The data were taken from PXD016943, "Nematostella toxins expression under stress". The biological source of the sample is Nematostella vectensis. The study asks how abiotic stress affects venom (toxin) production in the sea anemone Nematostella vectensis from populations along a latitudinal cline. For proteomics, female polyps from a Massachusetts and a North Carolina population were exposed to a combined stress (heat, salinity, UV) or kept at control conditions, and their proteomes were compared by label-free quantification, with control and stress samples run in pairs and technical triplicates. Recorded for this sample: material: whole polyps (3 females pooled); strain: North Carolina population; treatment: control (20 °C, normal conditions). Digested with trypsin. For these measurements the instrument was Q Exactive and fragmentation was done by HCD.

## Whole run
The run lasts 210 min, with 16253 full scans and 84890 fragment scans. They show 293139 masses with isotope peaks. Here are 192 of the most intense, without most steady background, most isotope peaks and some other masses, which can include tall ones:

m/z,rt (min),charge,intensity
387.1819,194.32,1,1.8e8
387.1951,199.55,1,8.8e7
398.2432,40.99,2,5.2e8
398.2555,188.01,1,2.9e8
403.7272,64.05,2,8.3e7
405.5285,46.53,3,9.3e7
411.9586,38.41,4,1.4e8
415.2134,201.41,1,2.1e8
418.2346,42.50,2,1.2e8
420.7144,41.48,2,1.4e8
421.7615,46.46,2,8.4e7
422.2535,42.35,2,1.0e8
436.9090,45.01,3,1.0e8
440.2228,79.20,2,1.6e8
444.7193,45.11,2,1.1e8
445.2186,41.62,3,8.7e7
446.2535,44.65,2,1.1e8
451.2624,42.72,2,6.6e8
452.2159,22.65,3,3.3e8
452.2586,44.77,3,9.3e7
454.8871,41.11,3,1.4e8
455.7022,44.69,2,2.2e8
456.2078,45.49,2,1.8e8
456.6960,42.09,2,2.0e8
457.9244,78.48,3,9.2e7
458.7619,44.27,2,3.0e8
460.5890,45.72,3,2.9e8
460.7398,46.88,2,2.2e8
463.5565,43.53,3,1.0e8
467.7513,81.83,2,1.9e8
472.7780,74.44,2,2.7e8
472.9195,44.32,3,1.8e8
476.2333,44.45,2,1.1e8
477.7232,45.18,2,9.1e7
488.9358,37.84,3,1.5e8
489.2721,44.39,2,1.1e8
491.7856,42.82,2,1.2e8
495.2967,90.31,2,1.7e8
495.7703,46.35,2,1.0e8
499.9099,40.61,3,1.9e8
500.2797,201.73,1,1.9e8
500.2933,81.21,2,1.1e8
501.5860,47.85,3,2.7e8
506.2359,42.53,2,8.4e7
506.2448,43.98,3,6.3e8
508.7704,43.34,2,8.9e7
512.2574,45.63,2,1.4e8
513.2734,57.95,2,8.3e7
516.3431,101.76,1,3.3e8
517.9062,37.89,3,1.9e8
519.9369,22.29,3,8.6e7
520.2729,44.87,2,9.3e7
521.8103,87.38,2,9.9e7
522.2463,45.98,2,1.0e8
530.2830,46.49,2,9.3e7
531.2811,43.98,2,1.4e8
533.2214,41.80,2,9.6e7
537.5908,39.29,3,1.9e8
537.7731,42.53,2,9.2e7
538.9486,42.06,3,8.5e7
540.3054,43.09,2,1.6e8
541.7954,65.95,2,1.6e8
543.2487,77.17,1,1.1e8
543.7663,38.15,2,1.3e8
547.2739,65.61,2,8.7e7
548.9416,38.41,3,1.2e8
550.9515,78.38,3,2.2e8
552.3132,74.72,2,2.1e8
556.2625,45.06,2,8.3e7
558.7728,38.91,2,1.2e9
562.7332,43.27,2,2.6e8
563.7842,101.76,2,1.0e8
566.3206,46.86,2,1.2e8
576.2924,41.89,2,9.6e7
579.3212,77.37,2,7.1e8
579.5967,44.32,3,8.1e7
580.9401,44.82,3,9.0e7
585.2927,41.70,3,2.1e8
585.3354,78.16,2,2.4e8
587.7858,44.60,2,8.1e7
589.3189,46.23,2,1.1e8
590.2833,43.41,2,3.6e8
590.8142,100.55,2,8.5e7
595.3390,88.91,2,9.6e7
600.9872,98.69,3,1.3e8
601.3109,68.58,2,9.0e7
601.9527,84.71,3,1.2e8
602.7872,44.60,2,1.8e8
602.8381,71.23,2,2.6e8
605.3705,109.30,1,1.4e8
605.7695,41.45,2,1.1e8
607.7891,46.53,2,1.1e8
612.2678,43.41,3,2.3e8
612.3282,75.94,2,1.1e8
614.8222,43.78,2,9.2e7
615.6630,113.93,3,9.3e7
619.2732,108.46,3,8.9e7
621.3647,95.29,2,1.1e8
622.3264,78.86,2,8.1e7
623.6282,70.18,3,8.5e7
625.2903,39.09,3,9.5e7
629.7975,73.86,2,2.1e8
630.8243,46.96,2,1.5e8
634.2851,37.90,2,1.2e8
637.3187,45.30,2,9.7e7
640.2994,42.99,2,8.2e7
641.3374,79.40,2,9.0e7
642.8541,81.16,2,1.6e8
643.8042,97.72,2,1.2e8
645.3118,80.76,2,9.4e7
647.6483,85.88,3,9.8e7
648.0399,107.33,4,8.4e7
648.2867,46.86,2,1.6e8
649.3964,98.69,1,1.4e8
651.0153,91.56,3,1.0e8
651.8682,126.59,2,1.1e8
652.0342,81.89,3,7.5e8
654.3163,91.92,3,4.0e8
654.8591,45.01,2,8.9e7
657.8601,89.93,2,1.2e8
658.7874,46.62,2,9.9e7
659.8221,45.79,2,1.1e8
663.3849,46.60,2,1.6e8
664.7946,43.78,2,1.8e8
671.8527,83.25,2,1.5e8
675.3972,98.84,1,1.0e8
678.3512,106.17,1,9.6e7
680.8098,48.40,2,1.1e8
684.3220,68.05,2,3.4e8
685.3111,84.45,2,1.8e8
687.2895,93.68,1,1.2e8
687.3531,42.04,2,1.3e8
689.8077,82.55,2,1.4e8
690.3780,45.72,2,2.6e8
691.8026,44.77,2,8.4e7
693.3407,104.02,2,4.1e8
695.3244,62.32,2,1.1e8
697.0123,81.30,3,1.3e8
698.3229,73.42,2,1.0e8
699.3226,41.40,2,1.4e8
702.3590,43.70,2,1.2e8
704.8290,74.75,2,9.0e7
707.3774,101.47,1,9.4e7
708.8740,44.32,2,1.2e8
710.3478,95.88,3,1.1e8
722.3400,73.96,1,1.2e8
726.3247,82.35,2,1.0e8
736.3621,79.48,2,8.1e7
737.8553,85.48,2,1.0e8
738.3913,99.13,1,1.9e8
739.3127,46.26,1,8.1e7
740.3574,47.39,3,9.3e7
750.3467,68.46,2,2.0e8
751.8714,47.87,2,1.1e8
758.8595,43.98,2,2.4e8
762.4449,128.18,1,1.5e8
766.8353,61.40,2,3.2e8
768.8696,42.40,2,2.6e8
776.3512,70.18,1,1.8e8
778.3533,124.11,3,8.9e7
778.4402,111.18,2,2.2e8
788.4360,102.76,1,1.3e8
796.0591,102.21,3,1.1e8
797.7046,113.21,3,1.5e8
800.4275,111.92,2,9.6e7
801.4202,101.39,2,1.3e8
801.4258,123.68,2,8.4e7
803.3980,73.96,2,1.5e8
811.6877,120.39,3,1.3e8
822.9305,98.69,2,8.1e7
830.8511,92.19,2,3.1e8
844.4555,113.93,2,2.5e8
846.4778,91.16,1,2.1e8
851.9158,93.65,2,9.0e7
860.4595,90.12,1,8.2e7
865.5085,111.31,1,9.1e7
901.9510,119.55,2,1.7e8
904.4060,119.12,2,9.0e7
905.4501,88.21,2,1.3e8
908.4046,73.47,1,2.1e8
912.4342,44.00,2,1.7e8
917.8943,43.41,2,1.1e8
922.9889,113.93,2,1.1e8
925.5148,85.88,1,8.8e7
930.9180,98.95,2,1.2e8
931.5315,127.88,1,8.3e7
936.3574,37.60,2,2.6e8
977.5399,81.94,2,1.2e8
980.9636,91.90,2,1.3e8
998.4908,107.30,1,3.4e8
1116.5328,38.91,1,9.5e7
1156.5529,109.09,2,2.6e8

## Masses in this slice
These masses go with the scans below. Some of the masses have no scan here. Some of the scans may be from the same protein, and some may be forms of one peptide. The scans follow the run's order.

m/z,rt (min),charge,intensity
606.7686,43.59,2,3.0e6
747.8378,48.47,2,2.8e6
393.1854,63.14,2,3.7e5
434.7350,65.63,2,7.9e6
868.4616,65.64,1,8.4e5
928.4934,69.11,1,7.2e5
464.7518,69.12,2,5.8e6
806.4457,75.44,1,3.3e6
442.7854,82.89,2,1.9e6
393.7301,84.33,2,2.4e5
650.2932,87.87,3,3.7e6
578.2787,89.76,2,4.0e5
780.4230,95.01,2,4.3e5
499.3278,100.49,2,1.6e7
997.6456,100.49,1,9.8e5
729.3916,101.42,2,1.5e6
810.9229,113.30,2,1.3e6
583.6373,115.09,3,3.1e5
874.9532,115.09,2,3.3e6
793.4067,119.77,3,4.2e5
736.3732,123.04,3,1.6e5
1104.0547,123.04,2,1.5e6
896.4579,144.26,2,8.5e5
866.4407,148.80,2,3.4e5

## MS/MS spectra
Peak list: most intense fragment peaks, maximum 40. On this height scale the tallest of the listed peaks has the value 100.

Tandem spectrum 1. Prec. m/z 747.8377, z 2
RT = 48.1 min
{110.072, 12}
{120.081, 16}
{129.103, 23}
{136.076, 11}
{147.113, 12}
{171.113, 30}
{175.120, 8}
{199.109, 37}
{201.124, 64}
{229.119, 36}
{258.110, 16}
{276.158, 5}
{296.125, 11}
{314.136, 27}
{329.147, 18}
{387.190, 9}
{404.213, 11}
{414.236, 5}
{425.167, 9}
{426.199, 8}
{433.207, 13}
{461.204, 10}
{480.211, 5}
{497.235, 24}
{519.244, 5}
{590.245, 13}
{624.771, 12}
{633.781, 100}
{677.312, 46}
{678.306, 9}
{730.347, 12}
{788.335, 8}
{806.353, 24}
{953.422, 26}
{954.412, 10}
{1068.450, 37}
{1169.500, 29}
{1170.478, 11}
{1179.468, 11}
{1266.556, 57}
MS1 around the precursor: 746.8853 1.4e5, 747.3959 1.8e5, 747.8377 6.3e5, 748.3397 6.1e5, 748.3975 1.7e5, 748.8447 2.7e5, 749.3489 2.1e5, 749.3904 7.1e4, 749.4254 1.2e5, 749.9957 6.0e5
Call: VEPTDFEGTDQEK
ID confidence: 99%
Fragment matches: 120.081 immonium F, 129.103 y1-H2O, 147.113 y1, 171.113 internal-PT-CO, 199.109 internal-PT, 201.124 a2, 229.119 b2, 258.110 internal-QE, 276.158 y2, 296.125 internal-PTD-H2O, 314.136 internal-PTD, 387.190 y3-NH3, 404.213 y3, 461.204 internal-PTDF, 519.244 y4, 590.245 internal-PTDFE, 624.771 y11-H2O 2+, 633.781 y11 2+, 677.312 y6, 788.335 y7-H2O, 806.353 y7, 953.422 y8, 1068.450 y9, 1169.500 y10, 1266.556 y11

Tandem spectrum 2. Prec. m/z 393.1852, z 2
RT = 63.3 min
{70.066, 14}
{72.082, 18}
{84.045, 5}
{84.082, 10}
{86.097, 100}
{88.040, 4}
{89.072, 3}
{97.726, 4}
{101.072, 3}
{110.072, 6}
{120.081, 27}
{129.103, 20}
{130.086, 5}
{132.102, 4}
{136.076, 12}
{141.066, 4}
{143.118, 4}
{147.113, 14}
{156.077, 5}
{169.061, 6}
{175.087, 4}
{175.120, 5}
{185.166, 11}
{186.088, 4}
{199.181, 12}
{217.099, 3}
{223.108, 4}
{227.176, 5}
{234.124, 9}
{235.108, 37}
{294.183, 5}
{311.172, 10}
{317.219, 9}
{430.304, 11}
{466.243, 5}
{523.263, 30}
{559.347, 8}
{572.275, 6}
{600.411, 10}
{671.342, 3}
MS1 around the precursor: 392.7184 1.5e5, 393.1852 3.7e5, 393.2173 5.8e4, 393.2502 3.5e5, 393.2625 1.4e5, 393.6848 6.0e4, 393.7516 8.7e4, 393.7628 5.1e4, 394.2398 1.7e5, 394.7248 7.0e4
Call: DFGGFSR
ID confidence: 55%
Next best: another sequence or form 45%
Fragment matches: 88.040 a1, 120.081 immonium F, 175.120 y1, 235.108 a2, 466.243 y4, 523.263 y5

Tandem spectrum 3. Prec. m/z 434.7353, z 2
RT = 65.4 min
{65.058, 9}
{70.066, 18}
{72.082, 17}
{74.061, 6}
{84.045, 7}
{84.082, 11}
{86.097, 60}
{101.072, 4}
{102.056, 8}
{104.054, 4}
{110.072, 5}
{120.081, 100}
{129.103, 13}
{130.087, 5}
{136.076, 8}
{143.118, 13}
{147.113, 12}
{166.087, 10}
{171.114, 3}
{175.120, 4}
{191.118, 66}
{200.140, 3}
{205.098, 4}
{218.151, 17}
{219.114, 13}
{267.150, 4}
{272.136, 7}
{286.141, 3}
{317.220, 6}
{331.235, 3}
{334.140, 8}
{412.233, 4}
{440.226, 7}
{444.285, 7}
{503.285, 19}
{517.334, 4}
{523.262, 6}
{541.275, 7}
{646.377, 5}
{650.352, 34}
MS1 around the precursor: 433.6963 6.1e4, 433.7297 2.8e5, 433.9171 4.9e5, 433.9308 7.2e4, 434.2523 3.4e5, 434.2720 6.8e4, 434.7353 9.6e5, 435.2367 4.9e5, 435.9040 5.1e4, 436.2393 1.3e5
Call: AFFGEVAK
ID confidence: 99%
Fragment matches: 72.082 immonium V, 84.045 immonium E-H2O, 84.082 immonium K-NH3, 102.056 immonium E, 120.081 immonium F, 129.103 y1-H2O, 130.087 y1-NH3, 143.118 internal-VA-CO, 147.113 y1, 171.114 internal-VA, 191.118 a2, 200.140 y2-H2O, 205.098 internal-FG, 218.151 y2, 219.114 b2, 286.141 internal-GEV, 317.220 y3, 334.140 internal-FGE, 503.285 y5, 650.352 y6

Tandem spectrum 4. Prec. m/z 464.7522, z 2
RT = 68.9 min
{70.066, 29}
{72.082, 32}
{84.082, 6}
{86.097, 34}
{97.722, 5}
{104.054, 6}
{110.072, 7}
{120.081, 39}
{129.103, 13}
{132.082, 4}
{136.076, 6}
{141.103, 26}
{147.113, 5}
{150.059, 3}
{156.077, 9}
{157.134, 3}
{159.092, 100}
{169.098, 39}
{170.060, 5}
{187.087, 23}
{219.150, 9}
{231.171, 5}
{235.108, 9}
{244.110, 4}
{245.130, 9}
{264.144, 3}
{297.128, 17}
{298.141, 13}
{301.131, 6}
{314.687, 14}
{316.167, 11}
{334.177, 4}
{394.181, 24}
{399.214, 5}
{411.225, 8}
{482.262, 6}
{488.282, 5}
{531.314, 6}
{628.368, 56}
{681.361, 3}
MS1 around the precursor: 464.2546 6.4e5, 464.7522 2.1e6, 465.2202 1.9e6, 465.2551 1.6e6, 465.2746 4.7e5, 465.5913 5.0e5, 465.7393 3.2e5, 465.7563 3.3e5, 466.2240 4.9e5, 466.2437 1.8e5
Call: GGWPAELAK
ID confidence: 90%
Fragment matches: 70.066 immonium P, 84.082 immonium K-NH3, 86.097 immonium L/I, 129.103 y1-H2O, 141.103 internal-PA-CO, 147.113 y1, 159.092 immonium W, 169.098 internal-PA, 244.110 internal-GW, 298.141 internal-PAE, 301.131 b3, 314.687 y6 2+, 399.214 y7-NH3 2+, 411.225 internal-PAEL, 482.262 internal-PAELA, 531.314 y5, 628.368 y6

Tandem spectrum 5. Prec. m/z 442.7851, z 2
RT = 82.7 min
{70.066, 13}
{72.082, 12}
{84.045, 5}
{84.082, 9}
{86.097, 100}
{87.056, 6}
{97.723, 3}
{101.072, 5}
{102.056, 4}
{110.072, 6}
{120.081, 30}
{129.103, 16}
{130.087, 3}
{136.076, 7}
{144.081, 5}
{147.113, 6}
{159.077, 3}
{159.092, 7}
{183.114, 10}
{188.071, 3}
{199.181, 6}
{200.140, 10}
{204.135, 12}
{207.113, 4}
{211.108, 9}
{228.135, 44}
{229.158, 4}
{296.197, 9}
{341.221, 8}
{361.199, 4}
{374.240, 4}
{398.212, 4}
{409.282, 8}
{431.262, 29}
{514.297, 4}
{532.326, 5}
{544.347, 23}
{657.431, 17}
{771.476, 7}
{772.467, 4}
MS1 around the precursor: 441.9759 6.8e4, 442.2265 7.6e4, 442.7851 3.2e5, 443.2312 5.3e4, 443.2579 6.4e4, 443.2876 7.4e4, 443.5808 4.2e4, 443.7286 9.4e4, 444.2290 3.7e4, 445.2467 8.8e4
Call: LNIIGGLGK
ID confidence: 90%
Next best: LNLLGLNK 10%
Another sequence also explains some of the peaks.
Fragment matches (best match): 84.082 immonium K-NH3, 86.097 immonium L/I, 87.056 immonium N, 129.103 y1-H2O, 130.087 y1-NH3, 147.113 y1, 200.140 a2, 204.135 y2, 211.108 b2-NH3, 228.135 b2, 341.221 b3, 374.240 y4, 431.262 y5, 544.347 y6, 657.431 y7, 771.476 y8

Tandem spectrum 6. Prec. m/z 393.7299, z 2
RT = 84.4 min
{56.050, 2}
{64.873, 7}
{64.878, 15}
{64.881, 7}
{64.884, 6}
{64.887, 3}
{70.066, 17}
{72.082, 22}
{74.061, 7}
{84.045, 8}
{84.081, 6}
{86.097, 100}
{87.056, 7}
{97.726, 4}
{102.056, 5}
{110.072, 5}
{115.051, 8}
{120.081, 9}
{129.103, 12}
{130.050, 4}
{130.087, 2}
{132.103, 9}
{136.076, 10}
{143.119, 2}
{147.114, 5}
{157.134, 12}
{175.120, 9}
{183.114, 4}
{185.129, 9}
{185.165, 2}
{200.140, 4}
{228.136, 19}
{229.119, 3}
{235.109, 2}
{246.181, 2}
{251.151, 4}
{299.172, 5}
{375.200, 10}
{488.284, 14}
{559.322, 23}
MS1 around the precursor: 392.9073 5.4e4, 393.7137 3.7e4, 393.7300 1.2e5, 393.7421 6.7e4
Call: (+43.01)-ALAIAER
ID confidence: 85%
Next best: another sequence or form 15%
Fragment matches: 84.045 immonium E-H2O, 86.097 immonium L/I, 87.056 a1, 102.056 immonium E, 115.051 b1, 157.134 internal-LA-CO, 175.120 y1, 185.129 internal-LA, 200.140 a2, 228.136 b2, 299.172 b3, 375.200 y3, 488.284 y4, 559.322 y5

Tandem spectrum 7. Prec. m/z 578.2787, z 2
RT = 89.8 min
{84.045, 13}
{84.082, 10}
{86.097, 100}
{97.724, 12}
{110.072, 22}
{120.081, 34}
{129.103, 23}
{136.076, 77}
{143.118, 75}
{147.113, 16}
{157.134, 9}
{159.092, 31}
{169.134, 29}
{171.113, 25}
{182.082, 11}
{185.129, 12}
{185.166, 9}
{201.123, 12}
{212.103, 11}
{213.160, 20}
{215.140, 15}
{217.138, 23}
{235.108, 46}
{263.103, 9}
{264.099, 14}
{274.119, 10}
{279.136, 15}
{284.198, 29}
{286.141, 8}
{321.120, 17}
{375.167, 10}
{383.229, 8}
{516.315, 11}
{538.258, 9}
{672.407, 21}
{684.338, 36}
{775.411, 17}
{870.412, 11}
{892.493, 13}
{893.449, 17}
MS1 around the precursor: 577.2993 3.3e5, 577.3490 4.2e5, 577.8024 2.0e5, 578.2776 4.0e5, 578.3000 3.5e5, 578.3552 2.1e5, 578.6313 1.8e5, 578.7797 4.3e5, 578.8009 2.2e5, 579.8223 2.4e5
Call: GIDWPNYYK
ID confidence: 60%
Next best: another sequence or form 40%
Fragment matches: 84.082 immonium K-NH3, 86.097 immonium L/I, 129.103 y1-H2O, 136.076 immonium Y, 143.118 a2, 147.113 y1, 159.092 immonium W, 171.113 b2, 212.103 internal-PN, 286.141 b3, 375.167 internal-PNY, 684.338 y5, 870.412 y6

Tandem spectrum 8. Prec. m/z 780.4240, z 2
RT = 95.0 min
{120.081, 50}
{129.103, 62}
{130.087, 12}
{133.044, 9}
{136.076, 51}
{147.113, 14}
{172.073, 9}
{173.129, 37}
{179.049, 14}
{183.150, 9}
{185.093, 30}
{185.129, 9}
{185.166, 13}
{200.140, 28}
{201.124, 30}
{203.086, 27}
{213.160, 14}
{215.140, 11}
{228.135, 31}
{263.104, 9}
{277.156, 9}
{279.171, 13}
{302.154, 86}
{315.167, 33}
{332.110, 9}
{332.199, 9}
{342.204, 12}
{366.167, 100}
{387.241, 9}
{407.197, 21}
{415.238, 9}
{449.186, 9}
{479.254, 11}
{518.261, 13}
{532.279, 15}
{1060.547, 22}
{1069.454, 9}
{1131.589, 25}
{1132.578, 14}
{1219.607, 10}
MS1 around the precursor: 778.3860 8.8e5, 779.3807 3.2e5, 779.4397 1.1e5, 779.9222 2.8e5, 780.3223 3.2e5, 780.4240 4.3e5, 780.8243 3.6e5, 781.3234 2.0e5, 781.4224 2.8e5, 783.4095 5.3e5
Call: SINLANQNVDMLVK at M+1
ID confidence: 90%
Fragment matches: 129.103 y1-H2O, 130.087 y1-NH3, 147.113 y1, 173.129 a2, 201.124 b2, 315.167 b3, 1060.547 y9, 1131.589 y10

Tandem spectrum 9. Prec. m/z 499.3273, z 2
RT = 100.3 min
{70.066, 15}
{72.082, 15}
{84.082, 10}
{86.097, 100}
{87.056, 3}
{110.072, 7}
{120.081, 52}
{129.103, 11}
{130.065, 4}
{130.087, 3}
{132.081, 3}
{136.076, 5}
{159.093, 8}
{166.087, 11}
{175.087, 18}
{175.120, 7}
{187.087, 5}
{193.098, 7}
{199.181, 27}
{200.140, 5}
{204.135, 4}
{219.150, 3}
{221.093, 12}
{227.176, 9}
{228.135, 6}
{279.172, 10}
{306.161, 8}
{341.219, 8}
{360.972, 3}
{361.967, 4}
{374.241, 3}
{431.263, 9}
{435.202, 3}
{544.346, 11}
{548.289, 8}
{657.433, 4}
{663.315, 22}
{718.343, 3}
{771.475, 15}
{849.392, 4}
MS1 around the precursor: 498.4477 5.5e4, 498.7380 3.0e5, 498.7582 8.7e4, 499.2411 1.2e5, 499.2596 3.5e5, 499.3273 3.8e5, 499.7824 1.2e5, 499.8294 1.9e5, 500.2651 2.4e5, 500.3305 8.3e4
Relative to scan 5, the neutral mass is about 113.08 Da heavier. Recurring here: that scan's y2, y4, y5, y6, y7 and y8. Moved by the same mass: that scan's b2 to 341.219 (b3 here).
Call: LLNIIGGLGK
ID confidence: 99%
Fragment matches: 84.082 immonium K-NH3, 86.097 immonium L/I, 87.056 immonium N, 129.103 y1-H2O, 130.087 y1-NH3, 199.181 a2, 200.140 internal-LN-CO, 204.135 y2, 227.176 b2, 228.135 internal-LN, 341.219 b3, 374.241 y4, 431.263 y5, 544.346 y6, 657.433 y7, 771.475 y8

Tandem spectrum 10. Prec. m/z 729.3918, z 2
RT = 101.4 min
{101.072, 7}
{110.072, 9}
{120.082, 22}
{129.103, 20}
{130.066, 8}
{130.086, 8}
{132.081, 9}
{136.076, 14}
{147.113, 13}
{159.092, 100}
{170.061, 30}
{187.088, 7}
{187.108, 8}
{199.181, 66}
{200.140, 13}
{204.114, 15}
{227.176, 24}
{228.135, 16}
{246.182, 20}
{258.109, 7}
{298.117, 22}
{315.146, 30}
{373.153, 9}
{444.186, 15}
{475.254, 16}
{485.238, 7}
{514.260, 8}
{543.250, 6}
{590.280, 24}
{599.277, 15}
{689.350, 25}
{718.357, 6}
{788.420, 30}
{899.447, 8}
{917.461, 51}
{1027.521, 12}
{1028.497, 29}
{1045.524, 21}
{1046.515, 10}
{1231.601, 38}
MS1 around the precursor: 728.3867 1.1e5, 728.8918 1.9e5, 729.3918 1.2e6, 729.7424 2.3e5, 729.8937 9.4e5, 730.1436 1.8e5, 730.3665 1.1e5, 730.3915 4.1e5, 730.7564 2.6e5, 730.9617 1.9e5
Call: IIWQEVVDNDVK
ID confidence: 99%
Fragment matches: 101.072 immonium Q, 129.103 y1-H2O, 130.086 y1-NH3, 147.113 y1, 159.092 immonium W, 199.181 a2, 227.176 b2, 246.182 y2, 258.109 internal-QE, 315.146 internal-WQ, 444.186 internal-WQE, 475.254 y4, 514.260 y9-H2O 2+, 590.280 y5, 689.350 y6, 788.420 y7, 899.447 y8-H2O, 917.461 y8, 1028.497 y9-NH3, 1045.524 y9, 1231.601 y10

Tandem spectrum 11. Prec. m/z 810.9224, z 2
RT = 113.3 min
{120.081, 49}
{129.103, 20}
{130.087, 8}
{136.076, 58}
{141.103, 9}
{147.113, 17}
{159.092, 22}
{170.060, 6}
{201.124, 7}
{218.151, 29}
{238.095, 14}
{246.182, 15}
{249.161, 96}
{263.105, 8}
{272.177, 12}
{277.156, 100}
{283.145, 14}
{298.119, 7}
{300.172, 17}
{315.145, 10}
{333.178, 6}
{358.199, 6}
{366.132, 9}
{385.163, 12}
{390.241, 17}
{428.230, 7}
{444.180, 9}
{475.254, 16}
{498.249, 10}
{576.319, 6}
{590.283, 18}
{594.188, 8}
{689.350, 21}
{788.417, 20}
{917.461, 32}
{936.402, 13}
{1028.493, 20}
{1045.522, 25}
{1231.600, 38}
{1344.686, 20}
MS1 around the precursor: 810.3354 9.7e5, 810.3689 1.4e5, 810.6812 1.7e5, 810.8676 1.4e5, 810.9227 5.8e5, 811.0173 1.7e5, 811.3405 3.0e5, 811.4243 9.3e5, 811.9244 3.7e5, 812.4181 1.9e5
Relative to scan 10, this peptide measures about 163.06 Da heavier. The peaks in common include scan 10's y2, y4, y5, y6, y7, y8, y9 and y10. Shifted by that mass: that scan's b2 to 390.241 (b3 here).
Call: YIIWQEVVDNDVK
ID confidence: 99%
Fragment matches: 129.103 y1-H2O, 130.087 y1-NH3, 136.076 immonium Y, 147.113 y1, 159.092 immonium W, 246.182 y2, 249.161 a2, 272.177 internal-IW-CO, 277.156 b2, 300.172 internal-IW, 315.145 internal-WQ, 390.241 b3, 428.230 internal-IWQ, 475.254 y4, 576.319 b4, 590.283 y5, 689.350 y6, 788.417 y7, 917.461 y8, 1028.493 y9-NH3, 1045.522 y9, 1231.600 y10, 1344.686 y11

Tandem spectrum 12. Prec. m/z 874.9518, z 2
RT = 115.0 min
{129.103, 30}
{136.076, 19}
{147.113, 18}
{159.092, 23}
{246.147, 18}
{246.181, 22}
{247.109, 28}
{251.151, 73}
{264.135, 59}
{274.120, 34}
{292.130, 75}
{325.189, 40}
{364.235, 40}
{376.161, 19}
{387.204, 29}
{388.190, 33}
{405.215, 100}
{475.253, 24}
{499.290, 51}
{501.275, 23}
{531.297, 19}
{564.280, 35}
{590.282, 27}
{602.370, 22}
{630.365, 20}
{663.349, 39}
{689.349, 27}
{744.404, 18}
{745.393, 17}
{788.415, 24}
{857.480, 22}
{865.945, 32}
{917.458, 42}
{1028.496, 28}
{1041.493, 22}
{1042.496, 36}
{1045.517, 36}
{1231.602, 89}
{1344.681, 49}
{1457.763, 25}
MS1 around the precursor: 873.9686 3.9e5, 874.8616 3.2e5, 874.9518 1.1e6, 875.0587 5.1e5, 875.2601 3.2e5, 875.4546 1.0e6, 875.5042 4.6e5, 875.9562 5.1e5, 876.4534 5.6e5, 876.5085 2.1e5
Against scan 11, the neutral mass is about 128.06 Da heavier. The peaks in common include scan 11's y4, y5, y6, y7, y8, y9, y10 and y11. Moved by the same mass: scan 11's b2 to 405.215 (b3 here).
Call: QYIIWQEVVDNDVK
ID confidence: 99%
Fragment matches: 129.103 y1-H2O, 136.076 immonium Y, 147.113 y1, 159.092 immonium W, 246.181 y2, 264.135 a2, 274.120 b2-H2O, 292.130 b2, 387.204 b3-H2O, 388.190 b3-NH3, 405.215 b3, 475.253 y4, 501.275 b4-NH3, 590.282 y5, 689.349 y6, 788.415 y7, 865.945 prec-H2O 2+, 917.458 y8, 1028.496 y9-NH3, 1045.517 y9, 1231.602 y10, 1344.681 y11, 1457.763 y12

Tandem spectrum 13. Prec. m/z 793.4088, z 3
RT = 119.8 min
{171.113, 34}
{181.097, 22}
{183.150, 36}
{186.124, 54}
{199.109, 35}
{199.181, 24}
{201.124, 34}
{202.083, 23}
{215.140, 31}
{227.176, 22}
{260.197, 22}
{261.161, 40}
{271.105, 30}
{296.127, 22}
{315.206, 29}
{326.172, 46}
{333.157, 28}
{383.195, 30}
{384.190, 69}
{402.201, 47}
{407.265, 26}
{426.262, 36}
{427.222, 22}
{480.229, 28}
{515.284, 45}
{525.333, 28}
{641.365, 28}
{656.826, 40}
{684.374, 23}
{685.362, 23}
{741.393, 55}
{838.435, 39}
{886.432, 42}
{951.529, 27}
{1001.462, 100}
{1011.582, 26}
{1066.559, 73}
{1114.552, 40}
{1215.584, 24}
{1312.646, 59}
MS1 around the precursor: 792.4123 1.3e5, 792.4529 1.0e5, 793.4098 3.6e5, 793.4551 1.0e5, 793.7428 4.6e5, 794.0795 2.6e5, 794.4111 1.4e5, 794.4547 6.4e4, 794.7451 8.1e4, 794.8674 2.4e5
Call: none found

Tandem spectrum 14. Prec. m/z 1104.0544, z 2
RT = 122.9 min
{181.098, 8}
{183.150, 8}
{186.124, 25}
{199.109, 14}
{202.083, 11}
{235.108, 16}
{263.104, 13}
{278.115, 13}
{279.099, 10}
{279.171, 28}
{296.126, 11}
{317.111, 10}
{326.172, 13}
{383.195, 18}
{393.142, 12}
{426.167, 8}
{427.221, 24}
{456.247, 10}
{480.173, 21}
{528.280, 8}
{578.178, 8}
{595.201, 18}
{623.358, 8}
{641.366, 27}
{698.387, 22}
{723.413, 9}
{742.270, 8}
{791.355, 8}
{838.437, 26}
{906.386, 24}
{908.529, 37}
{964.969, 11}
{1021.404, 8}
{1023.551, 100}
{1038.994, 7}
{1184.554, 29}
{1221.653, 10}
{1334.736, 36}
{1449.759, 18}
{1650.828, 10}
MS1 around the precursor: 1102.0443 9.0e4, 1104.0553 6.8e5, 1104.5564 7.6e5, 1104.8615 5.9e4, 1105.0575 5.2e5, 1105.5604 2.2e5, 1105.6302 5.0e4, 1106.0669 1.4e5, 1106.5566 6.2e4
Call: GKPTGSLGPIDPTIDSNYDFL
ID confidence: 99%
Fragment matches: 181.098 internal-PT-H2O, 186.124 b2, 199.109 internal-PT, 202.083 internal-SN, 235.108 internal-DF-CO, 263.104 internal-DF, 278.115 internal-NY, 279.099 internal-YD, 279.171 y2, 317.111 internal-DSN, 326.172 internal-PID, 383.195 internal-GPID, 393.142 internal-NYD, 426.167 internal-YDF, 427.221 internal-IDPT, 456.247 internal-PTGSL, 480.173 internal-DSNY, 528.280 b6, 623.358 b7-H2O, 641.366 b7, 698.387 b8, 908.529 b10, 964.969 b19 2+, 1023.551 b11, 1184.554 y10, 1221.653 b13, 1334.736 b14, 1449.759 b15, 1650.828 b17

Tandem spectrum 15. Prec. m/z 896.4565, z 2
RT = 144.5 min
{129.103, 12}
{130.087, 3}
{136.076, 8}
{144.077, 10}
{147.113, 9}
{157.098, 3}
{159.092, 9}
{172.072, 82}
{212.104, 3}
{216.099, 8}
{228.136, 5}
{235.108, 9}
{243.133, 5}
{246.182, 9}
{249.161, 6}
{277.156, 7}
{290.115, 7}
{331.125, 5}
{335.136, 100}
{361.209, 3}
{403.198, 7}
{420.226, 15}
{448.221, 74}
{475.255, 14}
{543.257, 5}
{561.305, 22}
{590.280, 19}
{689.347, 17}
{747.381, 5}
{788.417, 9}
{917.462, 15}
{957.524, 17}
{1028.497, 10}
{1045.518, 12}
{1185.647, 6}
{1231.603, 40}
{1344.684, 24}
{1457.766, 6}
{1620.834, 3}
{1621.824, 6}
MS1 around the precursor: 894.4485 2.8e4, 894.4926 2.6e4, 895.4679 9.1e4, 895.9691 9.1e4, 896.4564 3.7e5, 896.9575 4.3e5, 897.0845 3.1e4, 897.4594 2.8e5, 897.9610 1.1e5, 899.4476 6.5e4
Against scan 12, this peptide measures about 43.01 Da heavier. Recurring here: scan 12's y5, y6, y7, y8, y9, y10, y11 and y12. Shifted by that mass: scan 12's b2 to 335.136, b3 to 448.221.
Call: (+43.01)-QYIIWQEVVDNDVK
ID confidence: 90%
Fragment matches: 129.103 y1-H2O, 130.087 y1-NH3, 136.076 immonium Y, 144.077 a1, 147.113 y1, 159.092 immonium W, 172.072 b1, 246.182 y2, 249.161 internal-YI-CO, 277.156 internal-YI, 335.136 b2, 361.209 y3, 420.226 a3, 448.221 b3, 475.255 y4, 543.257 internal-WQEV, 561.305 b4, 590.280 y5, 689.347 y6, 747.381 b5, 788.417 y7, 917.462 y8, 1028.497 y9-NH3, 1045.518 y9, 1231.603 y10, 1344.684 y11, 1457.766 y12, 1620.834 y13, 1621.824 y13 iso1

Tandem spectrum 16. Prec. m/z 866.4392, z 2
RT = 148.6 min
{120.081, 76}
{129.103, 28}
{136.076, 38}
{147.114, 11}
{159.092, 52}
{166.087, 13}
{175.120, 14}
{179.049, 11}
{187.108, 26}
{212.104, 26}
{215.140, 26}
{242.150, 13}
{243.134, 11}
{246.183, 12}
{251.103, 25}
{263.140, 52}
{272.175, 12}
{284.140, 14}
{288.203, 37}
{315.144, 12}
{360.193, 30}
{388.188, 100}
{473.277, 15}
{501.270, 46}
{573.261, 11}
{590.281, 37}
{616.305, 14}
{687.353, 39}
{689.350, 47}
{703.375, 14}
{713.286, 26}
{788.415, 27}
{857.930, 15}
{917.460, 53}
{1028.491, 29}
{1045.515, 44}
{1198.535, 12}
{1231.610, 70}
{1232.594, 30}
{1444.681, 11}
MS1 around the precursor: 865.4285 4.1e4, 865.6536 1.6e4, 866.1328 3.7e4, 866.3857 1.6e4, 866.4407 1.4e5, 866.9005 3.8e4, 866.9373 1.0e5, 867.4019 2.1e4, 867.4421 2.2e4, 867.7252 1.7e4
Compared with scan 12, the neutral mass is about 17.03 Da lighter. Shared peaks include that scan's y1, y2, y5, y6, y7, y8, y9 and y10. Shifted by that mass: scan 12's b3 to 388.188.
Call: (-17.03)-QYIIWQEVVDNDVK
ID confidence: 99%
Fragment matches: 129.103 y1-H2O, 136.076 immonium Y, 147.114 y1, 159.092 immonium W, 246.183 y2, 315.144 internal-WQ, 360.193 a3, 388.188 b3, 473.277 a4, 501.270 b4, 573.261 y5-NH3, 590.281 y5, 616.305 y10 2+, 687.353 b5, 689.350 y6, 788.415 y7, 857.930 prec-NH3 2+, 917.460 y8, 1028.491 y9-NH3, 1045.515 y9, 1231.610 y10

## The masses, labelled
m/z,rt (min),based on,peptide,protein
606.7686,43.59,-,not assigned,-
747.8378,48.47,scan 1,VEPTDFEGTDQEK,Beta-hexosaminidase (A7RET7)
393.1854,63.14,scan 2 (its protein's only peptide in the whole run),DFGGFSR (uncertain),"Matrin-type domain-containing protein (A7RJ77), if the peptide is right (rests on one peptide)"
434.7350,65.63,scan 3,AFFGEVAK,Beta-hexosaminidase (A7RET7)
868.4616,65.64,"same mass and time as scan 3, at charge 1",AFFGEVAK,Beta-hexosaminidase (A7RET7)
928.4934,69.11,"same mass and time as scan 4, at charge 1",GGWPAELAK,Beta-hexosaminidase (A7RET7)
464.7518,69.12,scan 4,GGWPAELAK,Beta-hexosaminidase (A7RET7)
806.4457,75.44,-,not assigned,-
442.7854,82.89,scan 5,LNIIGGLGK,Beta-hexosaminidase (A7RET7)
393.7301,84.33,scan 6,(+43.01)-ALAIAER,Beta-hexosaminidase (A7RET7)
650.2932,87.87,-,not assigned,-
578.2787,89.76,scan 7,GIDWPNYYK (uncertain),"Beta-hexosaminidase (A7RET7), if the peptide is right"
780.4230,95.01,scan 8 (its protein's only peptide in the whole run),SINLANQNVDMLVK at M+1,Matrin-type domain-containing protein (A7RJ77) (rests on one peptide)
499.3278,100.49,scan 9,LLNIIGGLGK,Beta-hexosaminidase (A7RET7)
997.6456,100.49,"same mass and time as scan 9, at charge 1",LLNIIGGLGK,Beta-hexosaminidase (A7RET7)
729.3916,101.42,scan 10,IIWQEVVDNDVK,Beta-hexosaminidase (A7RET7)
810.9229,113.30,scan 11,YIIWQEVVDNDVK,Beta-hexosaminidase (A7RET7)
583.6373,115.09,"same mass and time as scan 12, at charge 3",QYIIWQEVVDNDVK,Beta-hexosaminidase (A7RET7)
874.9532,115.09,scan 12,QYIIWQEVVDNDVK,Beta-hexosaminidase (A7RET7)
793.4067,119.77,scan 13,not assigned,-
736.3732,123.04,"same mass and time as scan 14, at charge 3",GKPTGSLGPIDPTIDSNYDFL,Beta-hexosaminidase (A7RET7)
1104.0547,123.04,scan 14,GKPTGSLGPIDPTIDSNYDFL,Beta-hexosaminidase (A7RET7)
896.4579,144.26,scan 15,(+43.01)-QYIIWQEVVDNDVK,Beta-hexosaminidase (A7RET7)
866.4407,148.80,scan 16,(-17.03)-QYIIWQEVVDNDVK,Beta-hexosaminidase (A7RET7)

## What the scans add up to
- Scans 1, 3, 4, 5, 6, 9, 10, 11, 12, 14, 15 and 16: 10 peptides of Beta-hexosaminidase (NEMVEDRAFT_v1g237718, A7RET7). These scans cover residues 297-317, 319-326, 375-398, 410-418, 450-462 and 490-496 of its 544 residues. Scan 7 may belong here too.